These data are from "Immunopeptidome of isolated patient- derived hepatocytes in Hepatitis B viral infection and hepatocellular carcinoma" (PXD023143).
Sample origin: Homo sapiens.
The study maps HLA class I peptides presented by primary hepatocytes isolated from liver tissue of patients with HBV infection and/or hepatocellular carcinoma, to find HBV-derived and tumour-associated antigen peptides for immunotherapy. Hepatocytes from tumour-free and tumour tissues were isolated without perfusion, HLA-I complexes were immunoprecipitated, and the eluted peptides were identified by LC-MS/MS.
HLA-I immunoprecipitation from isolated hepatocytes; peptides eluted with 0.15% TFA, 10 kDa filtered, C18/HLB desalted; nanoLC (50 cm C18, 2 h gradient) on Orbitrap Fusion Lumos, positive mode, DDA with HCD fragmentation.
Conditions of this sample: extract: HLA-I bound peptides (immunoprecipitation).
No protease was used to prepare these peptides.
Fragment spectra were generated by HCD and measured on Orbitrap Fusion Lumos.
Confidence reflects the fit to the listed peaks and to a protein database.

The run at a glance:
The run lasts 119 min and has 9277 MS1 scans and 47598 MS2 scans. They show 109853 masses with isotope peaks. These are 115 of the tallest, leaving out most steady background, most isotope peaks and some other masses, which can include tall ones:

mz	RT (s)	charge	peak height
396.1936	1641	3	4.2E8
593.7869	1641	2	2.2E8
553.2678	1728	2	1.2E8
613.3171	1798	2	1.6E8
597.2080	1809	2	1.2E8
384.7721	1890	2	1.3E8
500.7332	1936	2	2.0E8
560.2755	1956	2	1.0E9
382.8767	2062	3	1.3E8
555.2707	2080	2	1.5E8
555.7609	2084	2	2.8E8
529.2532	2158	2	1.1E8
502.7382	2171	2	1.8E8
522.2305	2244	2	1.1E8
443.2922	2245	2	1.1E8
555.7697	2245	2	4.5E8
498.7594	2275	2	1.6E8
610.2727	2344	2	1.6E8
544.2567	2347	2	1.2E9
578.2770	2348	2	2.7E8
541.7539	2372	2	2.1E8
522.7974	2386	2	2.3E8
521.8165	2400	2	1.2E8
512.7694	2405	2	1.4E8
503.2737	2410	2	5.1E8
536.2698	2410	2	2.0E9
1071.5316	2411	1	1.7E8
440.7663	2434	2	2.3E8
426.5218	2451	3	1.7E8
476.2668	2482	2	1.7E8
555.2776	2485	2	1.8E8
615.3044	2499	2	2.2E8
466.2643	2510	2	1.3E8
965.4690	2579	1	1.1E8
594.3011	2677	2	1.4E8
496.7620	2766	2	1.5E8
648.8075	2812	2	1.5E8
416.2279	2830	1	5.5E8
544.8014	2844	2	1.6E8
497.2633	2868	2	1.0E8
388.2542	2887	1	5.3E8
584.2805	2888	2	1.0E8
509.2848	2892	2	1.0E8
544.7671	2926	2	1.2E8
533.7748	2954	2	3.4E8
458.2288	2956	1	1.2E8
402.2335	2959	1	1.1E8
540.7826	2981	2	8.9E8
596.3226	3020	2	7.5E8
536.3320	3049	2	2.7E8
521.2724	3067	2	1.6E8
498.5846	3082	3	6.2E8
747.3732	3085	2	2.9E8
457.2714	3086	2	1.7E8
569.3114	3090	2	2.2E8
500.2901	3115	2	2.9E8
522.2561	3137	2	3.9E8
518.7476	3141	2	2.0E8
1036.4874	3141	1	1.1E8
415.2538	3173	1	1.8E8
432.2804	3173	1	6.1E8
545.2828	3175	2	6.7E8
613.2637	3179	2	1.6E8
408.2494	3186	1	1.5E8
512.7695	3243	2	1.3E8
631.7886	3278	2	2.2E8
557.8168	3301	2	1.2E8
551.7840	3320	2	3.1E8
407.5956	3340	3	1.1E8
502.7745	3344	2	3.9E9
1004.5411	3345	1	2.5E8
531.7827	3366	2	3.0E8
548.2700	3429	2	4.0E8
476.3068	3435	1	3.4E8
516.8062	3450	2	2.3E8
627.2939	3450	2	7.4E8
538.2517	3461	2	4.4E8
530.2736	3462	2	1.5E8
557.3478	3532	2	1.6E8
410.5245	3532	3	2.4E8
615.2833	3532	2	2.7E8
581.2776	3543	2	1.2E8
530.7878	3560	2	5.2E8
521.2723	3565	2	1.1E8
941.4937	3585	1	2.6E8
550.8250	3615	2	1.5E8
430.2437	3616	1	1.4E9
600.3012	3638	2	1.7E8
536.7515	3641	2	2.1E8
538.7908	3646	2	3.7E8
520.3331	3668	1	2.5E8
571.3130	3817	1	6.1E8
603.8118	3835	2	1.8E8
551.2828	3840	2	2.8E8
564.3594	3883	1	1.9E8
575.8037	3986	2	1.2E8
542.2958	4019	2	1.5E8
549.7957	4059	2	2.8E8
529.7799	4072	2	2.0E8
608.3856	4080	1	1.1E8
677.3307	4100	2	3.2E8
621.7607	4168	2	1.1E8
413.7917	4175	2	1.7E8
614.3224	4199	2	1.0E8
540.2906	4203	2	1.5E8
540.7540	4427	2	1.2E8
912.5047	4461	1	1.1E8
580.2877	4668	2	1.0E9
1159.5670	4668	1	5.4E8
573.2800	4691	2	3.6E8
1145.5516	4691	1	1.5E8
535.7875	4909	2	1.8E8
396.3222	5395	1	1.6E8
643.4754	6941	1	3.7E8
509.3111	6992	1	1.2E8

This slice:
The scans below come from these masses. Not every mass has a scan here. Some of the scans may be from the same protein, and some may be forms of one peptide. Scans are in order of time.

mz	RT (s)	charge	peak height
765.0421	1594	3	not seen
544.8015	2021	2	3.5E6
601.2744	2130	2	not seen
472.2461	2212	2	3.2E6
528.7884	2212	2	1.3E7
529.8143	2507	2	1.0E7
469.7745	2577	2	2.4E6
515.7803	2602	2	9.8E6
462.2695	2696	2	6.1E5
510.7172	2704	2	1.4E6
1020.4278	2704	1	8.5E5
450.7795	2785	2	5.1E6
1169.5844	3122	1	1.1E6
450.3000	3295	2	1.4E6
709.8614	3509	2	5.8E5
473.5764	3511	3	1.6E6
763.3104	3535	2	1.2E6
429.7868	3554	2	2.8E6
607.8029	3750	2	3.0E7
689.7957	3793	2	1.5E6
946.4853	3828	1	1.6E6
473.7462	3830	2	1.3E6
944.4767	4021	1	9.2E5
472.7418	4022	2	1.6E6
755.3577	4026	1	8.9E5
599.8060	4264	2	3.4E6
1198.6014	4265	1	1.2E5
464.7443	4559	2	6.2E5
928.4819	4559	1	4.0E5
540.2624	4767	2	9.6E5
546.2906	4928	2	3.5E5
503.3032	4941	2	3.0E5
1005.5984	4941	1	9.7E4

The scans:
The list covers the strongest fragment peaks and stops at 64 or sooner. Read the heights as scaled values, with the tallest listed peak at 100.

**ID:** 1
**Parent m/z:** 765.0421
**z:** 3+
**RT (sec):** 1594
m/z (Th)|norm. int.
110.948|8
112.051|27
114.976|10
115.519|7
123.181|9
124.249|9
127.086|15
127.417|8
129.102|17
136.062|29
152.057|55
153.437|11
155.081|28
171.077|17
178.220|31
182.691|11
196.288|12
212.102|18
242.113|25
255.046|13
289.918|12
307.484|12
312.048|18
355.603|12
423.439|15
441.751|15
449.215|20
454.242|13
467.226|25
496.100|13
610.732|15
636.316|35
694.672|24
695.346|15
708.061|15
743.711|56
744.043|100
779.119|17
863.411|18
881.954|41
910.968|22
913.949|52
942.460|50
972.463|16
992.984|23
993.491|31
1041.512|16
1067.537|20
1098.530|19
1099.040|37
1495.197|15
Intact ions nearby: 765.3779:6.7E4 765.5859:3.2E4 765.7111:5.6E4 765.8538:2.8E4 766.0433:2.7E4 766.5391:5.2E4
Leading candidate: PGGPTGLQPFRCAALDGAIYCVS
Posterior probability: 90%
Other contenders: nothing close
Protein: Kelch repeat and BTB domain-containing protein 11 (KBTBD11, O94819)
Fragment annotation: 127.086 a2+, 155.081 b2+, 212.102 b3+, 449.215 b6-H2O+, 467.226 b6+, 694.672 y20+++, 913.949 y17++, 942.460 y18++, 992.984 y19++, 993.491 b20++, 1041.512 y20++, 1098.530 y22++, 1099.040 y22++ isotope

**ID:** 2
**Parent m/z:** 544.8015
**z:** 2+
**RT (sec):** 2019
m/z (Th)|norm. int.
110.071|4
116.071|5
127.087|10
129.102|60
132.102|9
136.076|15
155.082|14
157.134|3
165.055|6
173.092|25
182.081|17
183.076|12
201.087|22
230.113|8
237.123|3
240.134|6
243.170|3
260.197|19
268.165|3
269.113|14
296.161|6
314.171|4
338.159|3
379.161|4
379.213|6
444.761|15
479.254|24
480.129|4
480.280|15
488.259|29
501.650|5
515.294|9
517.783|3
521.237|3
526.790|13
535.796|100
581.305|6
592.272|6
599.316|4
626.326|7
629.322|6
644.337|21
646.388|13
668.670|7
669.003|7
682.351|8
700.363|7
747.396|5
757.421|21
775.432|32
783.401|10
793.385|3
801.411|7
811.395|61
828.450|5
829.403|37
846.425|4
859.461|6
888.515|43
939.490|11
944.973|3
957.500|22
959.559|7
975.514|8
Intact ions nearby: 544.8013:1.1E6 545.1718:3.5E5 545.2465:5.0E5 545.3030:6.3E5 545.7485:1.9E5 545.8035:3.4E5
Leading candidate: EALERTEKL
Posterior probability: 99%
Other contenders: nothing close
Protein: Alpha-actinin-1 (ACTN1, P12814)
Fragment annotation: 132.102 y1+, 173.092 a2+, 183.076 b2-H2O+, 201.087 b2+, 243.170 y2-NH3+, 260.197 y2+, 296.161 b3-H2O+, 314.171 b3+, 379.213 y6-H2O++, 444.761 y7++, 479.254 b8++, 480.280 y8++, 515.294 int. RTEK, 535.796 precursor-H2O++, 581.305 b5-H2O+, 599.316 b5+, 646.388 y5+, 682.351 b6-H2O+, 700.363 b6+, 757.421 y6-H2O+, 775.432 y6+, 801.411 a7+, 811.395 b7-H2O+, 829.403 b7+, 888.515 y7+, 939.490 b8-H2O+, 957.500 b8+, 959.559 y8+

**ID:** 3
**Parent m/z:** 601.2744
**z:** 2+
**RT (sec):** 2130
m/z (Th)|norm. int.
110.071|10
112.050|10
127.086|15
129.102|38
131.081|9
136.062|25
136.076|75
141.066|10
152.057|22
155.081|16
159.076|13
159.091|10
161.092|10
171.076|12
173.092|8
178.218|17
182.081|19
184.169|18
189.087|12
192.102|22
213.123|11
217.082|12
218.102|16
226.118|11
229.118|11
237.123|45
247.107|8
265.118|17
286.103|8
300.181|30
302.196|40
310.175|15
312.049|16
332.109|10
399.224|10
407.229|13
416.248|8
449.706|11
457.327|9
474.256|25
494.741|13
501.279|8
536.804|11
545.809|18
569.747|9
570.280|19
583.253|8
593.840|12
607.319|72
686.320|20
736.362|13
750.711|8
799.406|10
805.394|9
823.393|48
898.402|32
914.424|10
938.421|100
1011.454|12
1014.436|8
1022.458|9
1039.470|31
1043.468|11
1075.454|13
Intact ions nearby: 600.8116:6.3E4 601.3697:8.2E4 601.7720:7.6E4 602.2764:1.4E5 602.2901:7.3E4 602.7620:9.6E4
Leading candidate: ASEDLM[+15.9949]TQKY
Posterior probability: 99%
Other contenders: nothing close
Protein: T-complex protein 11-like protein 1 (TCP11L1, Q9NUJ3)
Fragment annotation: 131.081 a2+, 136.076 imm. Y, 141.066 b2-H2O+, 159.076 b2+, 182.081 y1+, 310.175 y2+, 686.320 y5+, 799.406 y6+, 914.424 y7+, 1043.468 y8+
Probably mixed in: YTDSEPRATY/2 at m/z 601.77, with 265.118 b2+, 607.319 y5+, 736.362 y6+, 823.393 y7+, 938.421 y8+, 1039.470 y9+

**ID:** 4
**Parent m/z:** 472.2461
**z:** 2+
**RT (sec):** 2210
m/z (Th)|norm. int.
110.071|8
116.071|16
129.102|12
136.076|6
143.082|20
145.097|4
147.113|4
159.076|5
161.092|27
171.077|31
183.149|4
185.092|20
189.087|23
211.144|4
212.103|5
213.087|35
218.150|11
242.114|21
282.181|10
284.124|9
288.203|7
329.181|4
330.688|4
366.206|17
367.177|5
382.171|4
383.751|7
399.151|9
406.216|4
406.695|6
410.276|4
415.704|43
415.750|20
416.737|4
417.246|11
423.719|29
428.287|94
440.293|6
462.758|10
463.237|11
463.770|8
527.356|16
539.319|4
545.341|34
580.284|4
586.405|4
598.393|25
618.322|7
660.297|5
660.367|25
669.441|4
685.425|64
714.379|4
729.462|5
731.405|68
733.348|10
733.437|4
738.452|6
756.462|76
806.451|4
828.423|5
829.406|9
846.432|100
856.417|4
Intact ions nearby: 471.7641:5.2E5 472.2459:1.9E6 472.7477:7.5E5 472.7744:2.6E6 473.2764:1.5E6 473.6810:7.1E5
Leading candidate: PDADKERL
Posterior probability: 99%
Other contenders: nothing close
Protein: Alpha-actinin-1 (ACTN1, P12814)
Fragment annotation: 185.092 a2+, 213.087 b2+, 284.124 b3+, 288.203 y2+, 330.688 y5++, 366.206 y6++, 399.151 b4+, 406.695 b7++, 417.246 y3+, 423.719 y7++, 463.237 precursor-H2O++, 545.341 y4+, 660.367 y5+, 714.379 y6-NH3+, 731.405 y6+, 828.423 y7-H2O+, 829.406 y7-NH3+, 846.432 y7+
Probably mixed in: STASAVPLAK/2 at m/z 472.77, with 147.113 y1+, 189.087 b2+, 218.150 y2+, 428.287 y4+, 527.356 y5+, 598.393 y6+, 685.425 y7+, 756.462 y8+

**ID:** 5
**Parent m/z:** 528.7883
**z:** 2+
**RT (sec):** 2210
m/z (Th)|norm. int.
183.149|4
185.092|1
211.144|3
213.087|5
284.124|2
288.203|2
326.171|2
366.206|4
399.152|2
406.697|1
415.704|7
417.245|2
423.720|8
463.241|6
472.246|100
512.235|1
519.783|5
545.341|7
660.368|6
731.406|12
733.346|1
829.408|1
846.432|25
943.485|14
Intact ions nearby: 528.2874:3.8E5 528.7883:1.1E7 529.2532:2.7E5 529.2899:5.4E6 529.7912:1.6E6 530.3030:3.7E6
Compared with scan 4, this peptide measures about 113.08 Da heavier. The peaks in common include scan 4's y2+, y3+, y4+, y5+, y6+, y6++, y7+ and y7++. Moved by the same mass, divided by the ion's charge: that scan's b2+ to 326.171 (b3+ here), b4+ to 512.235 (b5+ here), b7++ to 463.241 (b8++ here).
Leading candidate: LPDADKERL
Posterior probability: 99%
Other contenders: nothing close
Protein: Alpha-actinin-1 (ACTN1, P12814)
Fragment annotation: 183.149 a2+, 185.092 int. PD-CO, 211.144 b2+, 213.087 int. PD, 284.124 int. PDA, 288.203 y2+, 326.171 b3+, 366.206 y6++, 399.152 int. PDAD, 417.245 y3+, 423.720 y7++, 463.241 b8++, 472.246 y8++, 512.235 b5+, 519.783 precursor-H2O++, 545.341 y4+, 660.368 y5+, 731.406 y6+, 829.408 y7-NH3+, 846.432 y7+, 943.485 y8+

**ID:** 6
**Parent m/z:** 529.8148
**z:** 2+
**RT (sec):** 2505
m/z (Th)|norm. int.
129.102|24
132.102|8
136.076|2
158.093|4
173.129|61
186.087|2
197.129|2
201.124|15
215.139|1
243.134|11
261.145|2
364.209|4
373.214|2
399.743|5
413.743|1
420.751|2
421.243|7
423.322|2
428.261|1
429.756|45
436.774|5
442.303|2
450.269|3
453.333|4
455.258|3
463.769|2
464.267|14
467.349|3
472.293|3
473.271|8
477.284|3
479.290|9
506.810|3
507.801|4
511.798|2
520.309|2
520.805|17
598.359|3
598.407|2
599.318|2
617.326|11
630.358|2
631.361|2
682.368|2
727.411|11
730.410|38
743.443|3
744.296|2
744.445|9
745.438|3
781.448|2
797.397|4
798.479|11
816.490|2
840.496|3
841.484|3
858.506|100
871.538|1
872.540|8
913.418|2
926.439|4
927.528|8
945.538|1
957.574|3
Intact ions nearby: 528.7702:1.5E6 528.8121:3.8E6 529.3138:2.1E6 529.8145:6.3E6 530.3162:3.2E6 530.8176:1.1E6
Leading candidate: TVKLRAEEL
Posterior probability: 99%
Other contenders: nothing close
Protein: Kelch repeat and BTB domain-containing protein 4 (KBTBD4, Q9NVX7)
Fragment annotation: 132.102 y1+, 173.129 a2+, 201.124 b2+, 243.134 y2-H2O+, 261.145 y2+, 399.743 b7++, 420.751 y7-H2O++, 421.243 y7-NH3++, 429.756 y7++, 442.303 b4+, 455.258 b8-H2O++, 464.267 b8++, 479.290 y8++, 520.805 precursor-H2O++, 598.407 b5+, 599.318 y5-H2O+, 617.326 y5+, 730.410 y6+, 798.479 b7+, 840.496 y7-H2O+, 841.484 y7-NH3+, 858.506 y7+, 927.528 b8+, 957.574 y8+

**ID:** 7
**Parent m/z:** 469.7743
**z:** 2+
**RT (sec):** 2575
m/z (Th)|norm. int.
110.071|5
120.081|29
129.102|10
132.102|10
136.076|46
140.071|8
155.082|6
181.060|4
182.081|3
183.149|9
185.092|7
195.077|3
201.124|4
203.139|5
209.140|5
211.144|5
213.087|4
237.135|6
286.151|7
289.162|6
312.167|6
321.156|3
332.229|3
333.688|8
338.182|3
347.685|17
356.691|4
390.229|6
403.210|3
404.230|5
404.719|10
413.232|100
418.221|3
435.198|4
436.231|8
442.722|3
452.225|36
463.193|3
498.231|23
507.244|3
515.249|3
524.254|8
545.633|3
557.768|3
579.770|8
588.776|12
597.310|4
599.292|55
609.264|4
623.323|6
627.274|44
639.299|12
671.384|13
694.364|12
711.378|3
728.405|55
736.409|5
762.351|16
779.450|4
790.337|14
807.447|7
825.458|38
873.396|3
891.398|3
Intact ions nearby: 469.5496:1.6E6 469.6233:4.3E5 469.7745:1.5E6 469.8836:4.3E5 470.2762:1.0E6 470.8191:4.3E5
Leading candidate: LPGPRSQAL
Posterior probability: 99%
Other contenders: nothing close
Protein: GAS2-like protein 1 (GAS2L1, Q99501)
Fragment annotation: 132.102 y1+, 183.149 a2+, 203.139 y2+, 211.144 b2+, 404.230 b8++, 404.719 y8-NH3++, 413.232 y8++, 623.323 int. PGPRSQ, 671.384 y6+, 711.378 y7-NH3+, 728.405 y7+, 736.409 b7+, 779.450 a8+, 807.447 b8+, 825.458 y8+

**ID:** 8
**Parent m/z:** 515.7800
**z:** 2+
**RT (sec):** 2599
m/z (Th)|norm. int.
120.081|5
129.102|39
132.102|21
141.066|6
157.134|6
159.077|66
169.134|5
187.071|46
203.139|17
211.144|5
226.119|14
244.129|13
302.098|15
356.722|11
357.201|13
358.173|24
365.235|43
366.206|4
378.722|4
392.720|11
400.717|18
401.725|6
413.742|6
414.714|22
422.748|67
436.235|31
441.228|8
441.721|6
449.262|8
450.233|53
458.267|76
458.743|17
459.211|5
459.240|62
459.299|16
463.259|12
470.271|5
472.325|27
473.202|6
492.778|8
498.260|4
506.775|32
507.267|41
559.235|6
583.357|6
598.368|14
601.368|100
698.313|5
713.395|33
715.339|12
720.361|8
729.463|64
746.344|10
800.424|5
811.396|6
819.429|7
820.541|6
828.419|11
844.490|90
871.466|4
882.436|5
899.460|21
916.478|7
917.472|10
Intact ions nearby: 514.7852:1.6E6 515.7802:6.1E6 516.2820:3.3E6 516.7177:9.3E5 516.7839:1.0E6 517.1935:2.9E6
Leading candidate: DADKERLAI
Posterior probability: 99%
Other contenders: nothing close
Protein: Alpha-actinin-1 (ACTN1, P12814)
Fragment annotation: 132.102 y1+, 159.077 a2+, 187.071 b2+, 203.139 y2+, 244.129 int. DK, 302.098 b3+, 356.722 y6-NH3++, 358.173 b6++, 365.235 y6++, 413.742 y7-H2O++, 414.714 b7++, 422.748 y7++, 441.228 b8-H2O++, 441.721 b8-NH3++, 449.262 y8-H2O++, 450.233 b8++, 458.267 y8++, 470.271 int. ERLA, 472.325 y4+, 506.775 precursor-H2O++, 507.267 precursor-NH3++, 559.235 b5+, 583.357 y5-H2O+, 601.368 y5+, 698.313 b6-NH3+, 715.339 b6+, 729.463 y6+, 800.424 a7+, 811.396 b7-NH3+, 828.419 b7+, 844.490 y7+, 871.466 a8+, 882.436 b8-NH3+, 899.460 b8+

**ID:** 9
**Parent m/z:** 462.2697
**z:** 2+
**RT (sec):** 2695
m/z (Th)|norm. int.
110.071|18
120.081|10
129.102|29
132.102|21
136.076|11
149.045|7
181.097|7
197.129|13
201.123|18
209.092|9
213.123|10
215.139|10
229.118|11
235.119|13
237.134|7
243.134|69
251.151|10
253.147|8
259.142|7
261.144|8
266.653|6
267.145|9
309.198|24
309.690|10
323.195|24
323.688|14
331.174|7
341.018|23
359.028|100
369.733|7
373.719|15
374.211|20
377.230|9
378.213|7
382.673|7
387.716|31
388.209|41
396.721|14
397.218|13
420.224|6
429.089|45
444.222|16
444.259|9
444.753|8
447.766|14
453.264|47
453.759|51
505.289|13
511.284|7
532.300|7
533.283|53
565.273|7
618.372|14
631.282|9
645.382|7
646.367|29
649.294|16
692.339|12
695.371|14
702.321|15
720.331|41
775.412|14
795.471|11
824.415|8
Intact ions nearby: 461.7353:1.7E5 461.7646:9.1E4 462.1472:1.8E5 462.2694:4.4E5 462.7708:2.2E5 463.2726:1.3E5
Leading candidate: QGKVHLEL
Posterior probability: 99%
Other contenders: nothing close
Protein: Ras GTPase-activating protein 3 (RASA3, Q14644) (or a close relative)
Fragment annotation: 110.071 imm. H, 132.102 y1+, 237.134 int. VH, 243.134 y2-H2O+, 251.151 int. HL, 261.144 y2+, 266.653 b5-H2O++, 267.145 b5-NH3++, 323.195 b6-H2O++, 323.688 b6-NH3++, 369.733 y6++, 387.716 b7-H2O++, 388.209 b7-NH3++, 396.721 b7++, 453.264 precursor-H2O++, 453.759 precursor-NH3++, 511.284 y4+, 532.300 b5-H2O+, 533.283 b5-NH3+, 645.382 b6-H2O+, 646.367 b6-NH3+, 775.412 b7-NH3+, 795.471 y7+

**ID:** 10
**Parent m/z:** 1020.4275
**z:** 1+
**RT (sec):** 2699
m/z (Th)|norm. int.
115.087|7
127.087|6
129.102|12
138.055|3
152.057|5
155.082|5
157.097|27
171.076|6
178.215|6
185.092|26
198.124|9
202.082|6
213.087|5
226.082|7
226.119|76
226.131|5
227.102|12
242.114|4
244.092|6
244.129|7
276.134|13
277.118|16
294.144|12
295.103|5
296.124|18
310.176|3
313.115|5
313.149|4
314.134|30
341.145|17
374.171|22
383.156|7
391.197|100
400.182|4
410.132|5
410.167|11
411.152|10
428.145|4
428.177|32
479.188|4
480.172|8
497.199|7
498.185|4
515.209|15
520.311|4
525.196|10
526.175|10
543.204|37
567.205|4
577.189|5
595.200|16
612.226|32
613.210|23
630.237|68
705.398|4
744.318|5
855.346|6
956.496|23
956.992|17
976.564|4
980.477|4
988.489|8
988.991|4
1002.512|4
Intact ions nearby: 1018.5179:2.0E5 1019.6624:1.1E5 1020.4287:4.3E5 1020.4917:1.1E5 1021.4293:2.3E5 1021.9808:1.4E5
Leading candidate: SPENSDPQF
Posterior probability: 99%
Other contenders: nothing close
Protein: Guanylate cyclase soluble subunit beta-1 (GUCY1B1, Q02153)
Fragment annotation: 157.097 a2+, 185.092 b2+, 198.124 int. PQ-CO, 202.082 int. NS, 213.087 int. DP, 226.082 int. EN-H2O, 226.119 int. PQ, 227.102 int. PE, 244.092 int. EN, 276.134 y2-H2O+, 294.144 y2+, 314.134 b3+, 341.145 int. PEN, 391.197 y3+, 400.182 a4+, 410.167 b4-H2O+, 411.152 b4-NH3+, 428.177 b4+, 497.199 b5-H2O+, 498.185 b5-NH3+, 515.209 b5+, 543.204 int. PENSD, 612.226 b6-H2O+, 613.210 b6-NH3+, 630.237 b6+, 855.346 b8+

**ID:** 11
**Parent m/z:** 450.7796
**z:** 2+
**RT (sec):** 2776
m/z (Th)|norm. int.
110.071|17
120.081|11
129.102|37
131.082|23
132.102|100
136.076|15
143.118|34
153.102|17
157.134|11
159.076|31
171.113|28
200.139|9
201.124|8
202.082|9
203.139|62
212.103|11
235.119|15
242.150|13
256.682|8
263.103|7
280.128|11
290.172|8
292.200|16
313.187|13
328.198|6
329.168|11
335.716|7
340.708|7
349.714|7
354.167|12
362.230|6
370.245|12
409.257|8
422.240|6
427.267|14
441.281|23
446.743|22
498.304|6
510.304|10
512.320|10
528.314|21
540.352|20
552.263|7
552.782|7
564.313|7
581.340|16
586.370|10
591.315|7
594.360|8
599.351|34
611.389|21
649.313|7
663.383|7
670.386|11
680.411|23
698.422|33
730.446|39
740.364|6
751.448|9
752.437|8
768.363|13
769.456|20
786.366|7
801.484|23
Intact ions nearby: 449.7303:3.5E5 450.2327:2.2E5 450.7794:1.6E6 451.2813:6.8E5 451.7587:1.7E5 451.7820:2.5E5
Leading candidate: VAKQLASAL
Posterior probability: 95%
Other contenders: nothing close
Protein: Tyrosine-protein kinase JAK1 (JAK1, P23458)
Fragment annotation: 131.082 int. AS-CO, 132.102 y1+, 143.118 a2+, 153.102 b2-H2O+, 159.076 int. AS, 171.113 b2+, 200.139 int. AK, 203.139 y2+, 242.150 int. QL, 290.172 y3+, 313.187 int. QLA, 328.198 int. AKQ, 340.708 b7-H2O++, 349.714 b7++, 370.245 int. KQL, 409.257 b4-H2O+, 427.267 b4+, 441.281 int. AKQL, 540.352 b5+, 594.360 b6-NH3+, 611.389 b6+, 680.411 b7-H2O+, 698.422 b7+, 730.446 y7+, 751.448 b8-H2O+, 752.437 b8-NH3+, 769.456 b8+, 801.484 y8+

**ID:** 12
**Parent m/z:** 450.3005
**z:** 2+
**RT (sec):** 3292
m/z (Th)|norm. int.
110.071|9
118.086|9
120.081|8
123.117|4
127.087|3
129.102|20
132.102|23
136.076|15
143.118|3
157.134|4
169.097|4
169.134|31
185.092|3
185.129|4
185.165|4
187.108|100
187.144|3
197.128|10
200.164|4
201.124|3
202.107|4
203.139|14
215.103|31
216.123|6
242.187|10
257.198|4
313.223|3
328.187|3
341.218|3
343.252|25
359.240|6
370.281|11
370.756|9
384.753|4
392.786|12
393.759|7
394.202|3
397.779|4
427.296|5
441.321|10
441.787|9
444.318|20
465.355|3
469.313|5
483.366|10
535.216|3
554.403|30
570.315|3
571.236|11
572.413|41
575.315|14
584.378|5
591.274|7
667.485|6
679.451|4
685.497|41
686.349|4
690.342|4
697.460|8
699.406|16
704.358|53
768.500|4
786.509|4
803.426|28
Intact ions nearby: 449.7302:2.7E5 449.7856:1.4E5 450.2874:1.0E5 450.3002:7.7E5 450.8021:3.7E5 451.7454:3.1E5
Leading candidate: DVIKKLAL
Posterior probability: 99%
Other contenders: nothing close
Protein: Intermembrane lipid transfer protein VPS13A (VPS13A, Q96RL7)
Fragment annotation: 132.102 y1+, 185.129 y2-H2O+, 187.108 a2+, 203.139 y2+, 215.103 b2+, 242.187 int. IK, 257.198 int. KK, 313.223 int. KLA, 328.187 b3+, 343.252 y6++, 370.281 int. IKK, 384.753 b7++, 392.786 y7++, 427.296 y4-NH3+, 441.321 int. KKLA, 441.787 precursor-NH3++, 444.318 y4+, 483.366 int. IKKL, 572.413 y5+, 584.378 b5+, 679.451 b6-H2O+, 685.497 y6+, 697.460 b6+, 768.500 b7+

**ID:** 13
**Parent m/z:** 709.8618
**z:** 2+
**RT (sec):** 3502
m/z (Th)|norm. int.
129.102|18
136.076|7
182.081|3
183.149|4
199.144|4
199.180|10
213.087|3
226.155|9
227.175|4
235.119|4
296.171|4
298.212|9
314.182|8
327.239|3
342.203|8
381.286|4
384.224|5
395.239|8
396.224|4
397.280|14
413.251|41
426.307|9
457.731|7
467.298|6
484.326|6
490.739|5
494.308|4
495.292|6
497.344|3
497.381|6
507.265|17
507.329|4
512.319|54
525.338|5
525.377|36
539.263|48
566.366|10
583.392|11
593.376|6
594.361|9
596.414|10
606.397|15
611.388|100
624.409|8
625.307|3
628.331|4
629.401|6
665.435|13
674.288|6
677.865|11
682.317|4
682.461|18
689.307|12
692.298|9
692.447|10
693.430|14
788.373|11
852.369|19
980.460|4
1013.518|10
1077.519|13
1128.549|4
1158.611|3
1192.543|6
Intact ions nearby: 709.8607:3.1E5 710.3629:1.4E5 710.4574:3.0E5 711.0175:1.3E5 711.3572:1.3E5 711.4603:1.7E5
Leading candidate: LLDPKYGM[+15.9949]FRY
Posterior probability: 99%
Other contenders: nothing close
Protein: Probable E3 ubiquitin-protein ligase HERC4 (HERC4, Q5GLZ8)
Fragment annotation: 136.076 imm. Y, 182.081 y1+, 199.180 a2+, 227.175 b2+, 342.203 b3+, 490.739 y7++, 507.265 y8-CH4SO++, 539.263 y8++, 625.307 y5-CH4SO+, 677.865 precursor-CH4SO++, 689.307 y5+, 788.373 y6-CH4SO+, 852.369 y6+, 980.460 y7+, 1013.518 y8-CH4SO+, 1077.519 y8+, 1128.549 y9-CH4SO+, 1192.543 y9+

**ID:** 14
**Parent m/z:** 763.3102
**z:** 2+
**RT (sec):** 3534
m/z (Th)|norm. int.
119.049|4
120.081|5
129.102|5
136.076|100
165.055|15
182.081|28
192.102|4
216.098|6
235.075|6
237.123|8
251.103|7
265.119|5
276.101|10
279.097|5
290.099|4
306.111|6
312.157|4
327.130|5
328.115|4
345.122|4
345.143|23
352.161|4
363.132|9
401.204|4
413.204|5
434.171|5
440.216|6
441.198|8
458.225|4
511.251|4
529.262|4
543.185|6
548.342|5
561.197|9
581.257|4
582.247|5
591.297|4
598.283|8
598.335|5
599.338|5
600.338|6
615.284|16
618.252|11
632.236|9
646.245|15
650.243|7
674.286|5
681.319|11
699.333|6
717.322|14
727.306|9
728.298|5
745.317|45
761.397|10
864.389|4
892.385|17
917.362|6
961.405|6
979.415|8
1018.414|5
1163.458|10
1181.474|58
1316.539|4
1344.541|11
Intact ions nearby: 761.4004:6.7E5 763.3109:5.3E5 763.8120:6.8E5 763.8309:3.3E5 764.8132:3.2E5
Leading candidate: YTEDHVFSSDYY
Posterior probability: 99%
Other contenders: nothing close
Protein: Ras GTPase-activating protein 3 (RASA3, Q14644)
Fragment annotation: 120.081 imm. F, 136.076 imm. Y, 182.081 y1+, 237.123 a2+, 251.103 int. DY-CO, 265.119 b2+, 279.097 int. DY, 290.099 int. SSD, 345.143 y2+, 352.161 int. DHV, 618.252 a5+, 646.245 b5+, 717.322 a6+, 727.306 b6-H2O+, 745.317 b6+, 864.389 a7+, 892.385 b7+, 961.405 b8-H2O+, 979.415 b8+, 1163.458 b10-H2O+, 1181.474 b10+, 1316.539 a11+, 1344.541 b11+

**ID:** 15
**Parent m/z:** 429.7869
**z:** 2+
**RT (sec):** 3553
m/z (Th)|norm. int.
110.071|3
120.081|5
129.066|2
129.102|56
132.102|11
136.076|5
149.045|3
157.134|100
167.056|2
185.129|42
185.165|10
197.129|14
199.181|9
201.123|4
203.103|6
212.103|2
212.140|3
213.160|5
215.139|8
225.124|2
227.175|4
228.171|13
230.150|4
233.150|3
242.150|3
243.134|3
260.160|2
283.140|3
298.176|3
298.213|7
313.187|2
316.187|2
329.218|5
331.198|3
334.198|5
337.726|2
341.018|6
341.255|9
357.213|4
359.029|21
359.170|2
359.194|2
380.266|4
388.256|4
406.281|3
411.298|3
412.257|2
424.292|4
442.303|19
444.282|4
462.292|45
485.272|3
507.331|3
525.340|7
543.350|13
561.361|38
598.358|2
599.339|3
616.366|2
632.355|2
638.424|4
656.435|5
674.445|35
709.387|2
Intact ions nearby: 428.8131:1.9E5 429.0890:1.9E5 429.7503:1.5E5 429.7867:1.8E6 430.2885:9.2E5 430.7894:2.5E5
Leading candidate: ALLVKTTL
Posterior probability: 99%
Other contenders: nothing close
Protein: Intermembrane lipid transfer protein VPS13A (VPS13A, Q96RL7)
Fragment annotation: 132.102 y1+, 157.134 a2+, 185.129 b2+, 185.165 int. LV-CO, 199.181 int. LL-CO, 203.103 int. TT, 212.140 int. KT-H2O, 213.160 int. LV, 215.139 y2-H2O+, 227.175 int. LL, 228.171 int. VK, 230.150 int. KT, 233.150 y2+, 298.213 b3+, 313.187 int. KTT-H2O, 316.187 y3-H2O+, 329.218 int. VKT, 331.198 int. KTT, 334.198 y3+, 337.726 y6++, 341.255 int. LVK, 442.303 int. LVKT, 444.282 y4-H2O+, 462.292 y4+, 543.350 y5-H2O+, 561.361 y5+, 656.435 y6-H2O+, 674.445 y6+

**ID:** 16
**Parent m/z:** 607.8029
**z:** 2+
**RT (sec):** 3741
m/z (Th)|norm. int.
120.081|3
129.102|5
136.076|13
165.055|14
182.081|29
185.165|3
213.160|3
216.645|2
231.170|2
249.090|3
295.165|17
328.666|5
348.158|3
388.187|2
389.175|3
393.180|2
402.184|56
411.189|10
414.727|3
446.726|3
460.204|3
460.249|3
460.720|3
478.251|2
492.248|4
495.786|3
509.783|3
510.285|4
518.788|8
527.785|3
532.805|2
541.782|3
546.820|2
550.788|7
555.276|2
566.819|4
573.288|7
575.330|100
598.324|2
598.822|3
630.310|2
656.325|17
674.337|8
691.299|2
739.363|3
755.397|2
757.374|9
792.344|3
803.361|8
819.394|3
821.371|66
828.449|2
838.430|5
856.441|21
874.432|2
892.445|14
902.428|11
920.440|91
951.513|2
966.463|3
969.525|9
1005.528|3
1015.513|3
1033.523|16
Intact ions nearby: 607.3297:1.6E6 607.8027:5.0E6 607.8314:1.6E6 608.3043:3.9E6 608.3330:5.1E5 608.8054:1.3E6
Leading candidate: KTDDLTM[+15.9949]VLY
Posterior probability: 99%
Other contenders: nothing close
Protein: Intermembrane lipid transfer protein VPS13A (VPS13A, Q96RL7)
Fragment annotation: 136.076 imm. Y, 182.081 y1+, 185.165 int. VL-CO, 213.160 int. VL, 249.090 int. TM[+15.9949], 295.165 y2+, 328.666 b6-H2O++, 348.158 int. TM[+15.9949]V, 402.184 b7-H2O++, 411.189 b7++, 460.204 b4+, 460.720 b8++, 555.276 b5-H2O+, 573.288 b5+, 656.325 b6-H2O+, 674.337 b6+, 755.397 y6+, 757.374 b7-CH4SO+, 803.361 b7-H2O+, 821.371 b7+, 856.441 b8-CH4SO+, 892.445 a8+, 902.428 b8-H2O+, 920.440 b8+, 969.525 b9-CH4SO+, 1005.528 a9+, 1015.513 b9-H2O+, 1033.523 b9+

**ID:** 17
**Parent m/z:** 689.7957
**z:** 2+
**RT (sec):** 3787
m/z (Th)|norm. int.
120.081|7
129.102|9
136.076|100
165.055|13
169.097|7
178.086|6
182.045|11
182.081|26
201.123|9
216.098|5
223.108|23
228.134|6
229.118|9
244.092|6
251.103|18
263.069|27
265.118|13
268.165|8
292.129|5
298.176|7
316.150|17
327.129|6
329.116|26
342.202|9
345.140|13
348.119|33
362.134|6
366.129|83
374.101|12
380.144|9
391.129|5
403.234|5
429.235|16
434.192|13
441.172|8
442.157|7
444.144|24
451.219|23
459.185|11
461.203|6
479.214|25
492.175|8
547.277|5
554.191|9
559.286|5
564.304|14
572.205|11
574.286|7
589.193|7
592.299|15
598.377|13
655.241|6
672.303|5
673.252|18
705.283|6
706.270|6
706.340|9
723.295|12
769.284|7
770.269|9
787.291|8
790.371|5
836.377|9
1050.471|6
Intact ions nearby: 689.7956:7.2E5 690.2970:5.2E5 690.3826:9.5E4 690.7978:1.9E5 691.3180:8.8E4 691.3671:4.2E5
Leading candidate: YSDLLNTQDM[+15.9949]Y
Posterior probability: 99%
Other contenders: nothing close
Protein: Amyloid-beta A4 precursor protein-binding family A member 1 (APBA1, Q02410)
Fragment annotation: 136.076 imm. Y, 182.081 y1+, 201.123 int. DL-CO, 216.098 int. NT, 223.108 a2+, 228.134 int. LN, 229.118 int. DL, 244.092 int. QD, 251.103 b2+, 263.069 int. DM[+15.9949], 265.118 y2-CH4SO+, 316.150 int. SDL, 327.129 int. TQD-H2O, 329.116 y2+, 342.202 int. DLL, 345.140 int. TQD, 348.119 b3-H2O+, 366.129 b3+, 380.144 y3-CH4SO+, 391.129 int. QDM[+15.9949], 429.235 int. SDLL, 444.144 y3+, 451.219 a4+, 459.185 int. NTQD, 461.203 b4-H2O+, 479.214 b4+, 492.175 int. TQDM[+15.9949], 554.191 y4-H2O+, 564.304 a5+, 572.205 y4+, 574.286 b5-H2O+, 592.299 b5+, 655.241 y5-H2O+, 673.252 y5+, 706.340 b6+, 723.295 y6-CH4SO+, 769.284 y6-H2O+, 770.269 y6-NH3+, 787.291 y6+, 836.377 y7-CH4SO+, 1050.471 b9+

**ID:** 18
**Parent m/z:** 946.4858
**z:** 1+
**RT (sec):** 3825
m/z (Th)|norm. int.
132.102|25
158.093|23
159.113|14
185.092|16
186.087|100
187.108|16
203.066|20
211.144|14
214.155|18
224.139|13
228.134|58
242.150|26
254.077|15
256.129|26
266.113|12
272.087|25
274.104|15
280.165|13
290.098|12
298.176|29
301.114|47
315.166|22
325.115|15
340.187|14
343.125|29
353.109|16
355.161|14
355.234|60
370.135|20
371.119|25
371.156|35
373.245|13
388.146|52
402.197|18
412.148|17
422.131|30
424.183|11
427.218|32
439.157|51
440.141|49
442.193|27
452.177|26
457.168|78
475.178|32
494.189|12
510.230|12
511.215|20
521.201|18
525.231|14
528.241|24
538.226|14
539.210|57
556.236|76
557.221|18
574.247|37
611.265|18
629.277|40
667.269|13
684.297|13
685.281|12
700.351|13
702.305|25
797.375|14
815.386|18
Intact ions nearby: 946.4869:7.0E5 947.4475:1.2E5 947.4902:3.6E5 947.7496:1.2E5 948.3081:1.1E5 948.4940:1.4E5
Leading candidate: NADSSVQLL
Posterior probability: 99%
Other contenders: nothing close
Protein: ATP synthase F(1) complex subunit delta, mitochondrial (ATP5F1D, P30049)
Fragment annotation: 132.102 y1+, 158.093 a2+, 186.087 b2+, 272.087 int. DSS-H2O, 274.104 int. ADS, 290.098 int. DSS, 301.114 b3+, 315.166 int. SVQ, 355.234 y3-H2O+, 370.135 b4-H2O+, 371.119 b4-NH3+, 373.245 y3+, 388.146 b4+, 402.197 int. SSVQ, 457.168 b5-H2O+, 475.178 b5+, 556.236 b6-H2O+, 557.221 b6-NH3+, 574.247 b6+, 684.297 b7-H2O+, 685.281 b7-NH3+, 702.305 b7+, 797.375 b8-H2O+, 815.386 b8+

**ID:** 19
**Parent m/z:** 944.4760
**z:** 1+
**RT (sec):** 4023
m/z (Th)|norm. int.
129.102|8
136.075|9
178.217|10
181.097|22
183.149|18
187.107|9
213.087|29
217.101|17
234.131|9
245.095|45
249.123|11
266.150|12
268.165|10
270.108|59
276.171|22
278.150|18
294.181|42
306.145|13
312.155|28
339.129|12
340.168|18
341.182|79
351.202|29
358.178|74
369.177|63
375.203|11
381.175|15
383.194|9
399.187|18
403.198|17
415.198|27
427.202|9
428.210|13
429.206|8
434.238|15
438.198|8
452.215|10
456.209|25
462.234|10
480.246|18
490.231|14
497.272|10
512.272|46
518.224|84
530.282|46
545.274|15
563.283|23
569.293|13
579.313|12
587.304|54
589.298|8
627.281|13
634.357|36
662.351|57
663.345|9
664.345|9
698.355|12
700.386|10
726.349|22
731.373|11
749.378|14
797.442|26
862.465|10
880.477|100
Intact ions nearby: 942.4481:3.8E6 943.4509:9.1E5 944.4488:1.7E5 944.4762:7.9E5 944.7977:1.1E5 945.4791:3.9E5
Leading candidate: M[+15.9949]PIGPDVSL
Posterior probability: 99%
Other contenders: nothing close
Protein: ATPase family gene 2 protein homolog B (AFG2B, Q9BVQ7)
Fragment annotation: 181.097 b2-CH4SO+, 217.101 a2+, 245.095 b2+, 268.165 int. PIG, 270.108 int. GPD, 294.181 b3-CH4SO+, 312.155 int. PDV, 351.202 b4-CH4SO+, 358.178 b3+, 369.177 int. GPDV, 383.194 int. IGPD, 399.187 int. PDVS, 415.198 b4+, 480.246 int. PIGPD, 512.272 y5-H2O+, 530.282 y5+, 563.283 b6-CH4SO+, 569.293 y6-H2O+, 579.313 int. PIGPDV, 587.304 y6+, 627.281 b6+, 662.351 b7-CH4SO+, 698.355 a7+, 700.386 y7+, 726.349 b7+, 749.378 b8-CH4SO+, 797.442 y8+, 880.477 precursor-CH4SO+

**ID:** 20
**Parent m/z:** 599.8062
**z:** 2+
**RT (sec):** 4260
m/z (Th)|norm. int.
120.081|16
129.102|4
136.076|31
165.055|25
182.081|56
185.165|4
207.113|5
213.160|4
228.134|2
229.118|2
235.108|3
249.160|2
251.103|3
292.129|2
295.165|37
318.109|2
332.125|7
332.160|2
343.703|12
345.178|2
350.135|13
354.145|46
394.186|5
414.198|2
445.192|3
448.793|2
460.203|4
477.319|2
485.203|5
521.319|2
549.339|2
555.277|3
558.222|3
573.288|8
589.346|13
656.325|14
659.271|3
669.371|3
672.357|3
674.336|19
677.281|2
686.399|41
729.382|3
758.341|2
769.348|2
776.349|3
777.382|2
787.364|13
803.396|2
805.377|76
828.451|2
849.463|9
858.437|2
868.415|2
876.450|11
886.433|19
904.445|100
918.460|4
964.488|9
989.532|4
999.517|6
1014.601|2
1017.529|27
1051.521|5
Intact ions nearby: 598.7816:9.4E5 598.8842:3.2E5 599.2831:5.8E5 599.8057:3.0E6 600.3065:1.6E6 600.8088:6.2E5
Against scan 16, this peptide measures about 15.99 Da lighter. Shared peaks include scan 16's b4+, b5+, b6+, y1+ and y2+. Moved by the same mass: that scan's b7+ to 805.377, b8+ to 904.445, b9+ to 1017.529.
Leading candidate: KTDDLTMVLY
Posterior probability: 99%
Other contenders: nothing close
Protein: Intermembrane lipid transfer protein VPS13A (VPS13A, Q96RL7)
Fragment annotation: 136.076 imm. Y, 182.081 y1+, 185.165 int. VL-CO, 213.160 int. VL, 229.118 int. DL, 295.165 y2+, 345.178 b3+, 394.186 b7-H2O++, 445.192 int. TDDL, 460.203 b4+, 555.277 b5-H2O+, 573.288 b5+, 656.325 b6-H2O+, 674.336 b6+, 777.382 a7+, 787.364 b7-H2O+, 805.377 b7+, 876.450 a8+, 886.433 b8-H2O+, 904.445 b8+, 989.532 a9+, 999.517 b9-H2O+, 1017.529 b9+
Probably mixed in: FSDYPPLGRF/2 at m/z 599.80, with 235.108 b2+, 350.135 b3+, 589.346 y5+, 686.399 y6+, 849.463 y7+, 964.488 y8+, 1051.521 y9+

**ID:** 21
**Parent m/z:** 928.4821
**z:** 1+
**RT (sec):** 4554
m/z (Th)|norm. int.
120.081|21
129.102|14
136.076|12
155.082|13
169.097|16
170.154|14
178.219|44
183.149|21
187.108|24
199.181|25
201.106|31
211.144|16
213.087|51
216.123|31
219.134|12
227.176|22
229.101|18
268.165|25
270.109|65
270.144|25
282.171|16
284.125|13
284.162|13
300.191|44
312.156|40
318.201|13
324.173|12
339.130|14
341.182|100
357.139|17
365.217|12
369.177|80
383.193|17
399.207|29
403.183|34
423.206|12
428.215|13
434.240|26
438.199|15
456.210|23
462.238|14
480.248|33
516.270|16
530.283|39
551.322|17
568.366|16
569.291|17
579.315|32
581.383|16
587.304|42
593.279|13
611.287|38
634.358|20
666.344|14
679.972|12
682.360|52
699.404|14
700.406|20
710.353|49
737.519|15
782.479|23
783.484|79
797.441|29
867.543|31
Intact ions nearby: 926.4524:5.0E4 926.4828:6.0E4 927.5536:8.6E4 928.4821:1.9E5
Against scan 19, the neutral mass is about 15.99 Da lighter. Recurring here: scan 19's y5+, y6+ and y8+. Moved by the same mass: scan 19's b2+ to 229.101, b4+ to 399.207, b6+ to 611.287, b7+ to 710.353.
Leading candidate: MPIGPDVSL
Posterior probability: 99%
Other contenders: nothing close
Protein: ATPase family gene 2 protein homolog B (AFG2B, Q9BVQ7)
Fragment annotation: 201.106 a2+, 219.134 y2+, 229.101 b2+, 300.191 y3-H2O+, 318.201 y3+, 399.207 b4+, 530.283 y5+, 569.291 y6-H2O+, 587.304 y6+, 593.279 b6-H2O+, 611.287 b6+, 682.360 a7+, 710.353 b7+, 797.441 y8+

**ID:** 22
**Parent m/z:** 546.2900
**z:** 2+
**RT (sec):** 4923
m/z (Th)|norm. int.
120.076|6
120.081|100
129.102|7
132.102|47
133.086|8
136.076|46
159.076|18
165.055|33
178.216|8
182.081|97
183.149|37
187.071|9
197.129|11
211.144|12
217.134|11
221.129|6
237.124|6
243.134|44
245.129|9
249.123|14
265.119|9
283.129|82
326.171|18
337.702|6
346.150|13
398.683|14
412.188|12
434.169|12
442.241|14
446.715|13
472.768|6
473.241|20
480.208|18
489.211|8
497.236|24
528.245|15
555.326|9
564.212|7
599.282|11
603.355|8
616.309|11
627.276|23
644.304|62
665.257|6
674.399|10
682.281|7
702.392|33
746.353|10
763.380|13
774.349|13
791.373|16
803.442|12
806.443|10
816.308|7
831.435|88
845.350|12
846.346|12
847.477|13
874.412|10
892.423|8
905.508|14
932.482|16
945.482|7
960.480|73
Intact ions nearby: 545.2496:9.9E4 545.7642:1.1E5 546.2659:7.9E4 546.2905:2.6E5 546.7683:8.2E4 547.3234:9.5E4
Leading candidate: DAVRLFEEL
Posterior probability: 99%
Other contenders: nothing close
Protein: Polyphosphoinositide phosphatase (FIG4, Q92562)
Fragment annotation: 120.081 imm. F, 132.102 y1+, 159.076 a2+, 187.071 b2+, 243.134 y2-H2O+, 442.241 b4+, 555.326 b5+, 674.399 a6+, 702.392 b6+, 803.442 a7+, 806.443 y6+, 831.435 b7+, 905.508 y7+, 932.482 a8+, 960.480 b8+

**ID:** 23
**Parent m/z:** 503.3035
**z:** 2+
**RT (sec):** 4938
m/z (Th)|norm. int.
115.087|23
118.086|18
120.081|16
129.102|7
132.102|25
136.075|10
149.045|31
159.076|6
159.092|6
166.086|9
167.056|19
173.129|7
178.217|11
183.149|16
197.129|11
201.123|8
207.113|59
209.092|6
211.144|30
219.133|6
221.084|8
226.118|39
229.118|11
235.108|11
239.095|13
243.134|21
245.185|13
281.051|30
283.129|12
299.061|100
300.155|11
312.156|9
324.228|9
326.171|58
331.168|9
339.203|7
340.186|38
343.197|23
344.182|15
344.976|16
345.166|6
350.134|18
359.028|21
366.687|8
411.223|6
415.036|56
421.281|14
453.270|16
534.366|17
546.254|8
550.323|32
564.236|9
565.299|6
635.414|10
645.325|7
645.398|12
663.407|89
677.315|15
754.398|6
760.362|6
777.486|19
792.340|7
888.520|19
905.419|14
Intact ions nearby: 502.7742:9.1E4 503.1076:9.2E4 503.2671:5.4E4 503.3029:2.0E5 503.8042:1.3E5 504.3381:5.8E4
Leading candidate: IPLPLEPQV
Posterior probability: 99%
Other contenders: nothing close
Protein: Phosphatidylinositol 3-kinase catalytic subunit type 3 (PIK3C3, Q8NEB9)
Fragment annotation: 118.086 y1+, 183.149 a2+, 211.144 b2+, 229.118 y2-NH3+, 324.228 b3+, 326.171 y3-NH3+, 340.186 int. PLE, 343.197 y3+, 421.281 b4+, 453.270 int. LPLE, 534.366 b5+, 550.323 int. PLPLE, 565.299 int. PLEPQ, 635.414 a6+, 645.398 b6-H2O+, 663.407 b6+, 888.520 b8+

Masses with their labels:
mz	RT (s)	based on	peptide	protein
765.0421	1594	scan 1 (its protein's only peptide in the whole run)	PGGPTGLQPFRCAALDGAIYCVS	KBTBD11 (rests on one peptide)
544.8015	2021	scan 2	EALERTEKL	ACTN1
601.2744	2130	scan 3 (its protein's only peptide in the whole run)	ASEDLM[+15.9949]TQKY	TCP11L1 (rests on one peptide)
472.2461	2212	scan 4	PDADKERL	ACTN1
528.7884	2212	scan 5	LPDADKERL	ACTN1
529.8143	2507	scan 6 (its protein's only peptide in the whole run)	TVKLRAEEL	KBTBD4 (rests on one peptide)
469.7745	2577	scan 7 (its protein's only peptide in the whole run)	LPGPRSQAL	GAS2L1 (rests on one peptide)
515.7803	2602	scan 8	DADKERLAI	ACTN1
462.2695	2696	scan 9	QGKVHLEL	RASA3 (or a close relative)
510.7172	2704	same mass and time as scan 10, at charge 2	SPENSDPQF	GUCY1B1
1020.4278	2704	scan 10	SPENSDPQF	GUCY1B1
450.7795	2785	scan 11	VAKQLASAL	JAK1
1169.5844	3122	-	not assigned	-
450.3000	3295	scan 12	DVIKKLAL	VPS13A
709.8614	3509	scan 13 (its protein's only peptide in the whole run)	LLDPKYGM[+15.9949]FRY	HERC4 (rests on one peptide)
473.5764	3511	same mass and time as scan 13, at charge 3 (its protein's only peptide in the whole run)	LLDPKYGM[+15.9949]FRY	HERC4 (rests on one peptide)
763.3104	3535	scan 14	YTEDHVFSSDYY	RASA3
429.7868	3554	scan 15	ALLVKTTL	VPS13A
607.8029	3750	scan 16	KTDDLTM[+15.9949]VLY	VPS13A
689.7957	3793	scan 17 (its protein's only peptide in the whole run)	YSDLLNTQDM[+15.9949]Y	APBA1 (rests on one peptide)
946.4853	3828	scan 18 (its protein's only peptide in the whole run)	NADSSVQLL	ATP5F1D (rests on one peptide)
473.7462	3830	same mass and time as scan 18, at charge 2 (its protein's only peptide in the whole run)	NADSSVQLL	ATP5F1D (rests on one peptide)
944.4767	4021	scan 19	M[+15.9949]PIGPDVSL	AFG2B
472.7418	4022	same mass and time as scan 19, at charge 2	M[+15.9949]PIGPDVSL	AFG2B
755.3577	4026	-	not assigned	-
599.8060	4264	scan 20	KTDDLTMVLY	VPS13A
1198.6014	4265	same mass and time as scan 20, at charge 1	KTDDLTMVLY	VPS13A
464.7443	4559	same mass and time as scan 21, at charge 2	MPIGPDVSL	AFG2B
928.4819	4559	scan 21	MPIGPDVSL	AFG2B
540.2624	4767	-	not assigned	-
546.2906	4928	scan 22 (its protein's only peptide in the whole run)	DAVRLFEEL	FIG4 (rests on one peptide)
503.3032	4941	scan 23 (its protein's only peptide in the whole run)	IPLPLEPQV	PIK3C3 (rests on one peptide)
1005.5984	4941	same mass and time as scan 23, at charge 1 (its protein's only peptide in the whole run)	IPLPLEPQV	PIK3C3 (rests on one peptide)

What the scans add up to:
- Scans 2, 4, 5 and 8: 4 peptides of Alpha-actinin-1 (ACTN1, P12814). These scans cover residues 495-503 and 558-568 of its 892 residues.
- Scans 9 and 14: 2 peptides of Ras GTPase-activating protein 3 (RASA3, Q14644). These scans cover residues 124-131 and 289-300 of its 834 residues. 1 of the peptides could also come from a close relative.
- Scans 12, 15, 16 and 20: 3 peptides of Intermembrane lipid transfer protein VPS13A (VPS13A, Q96RL7). These scans cover residues 1034-1041, 1387-1394 and 1399-1408 of its 3174 residues.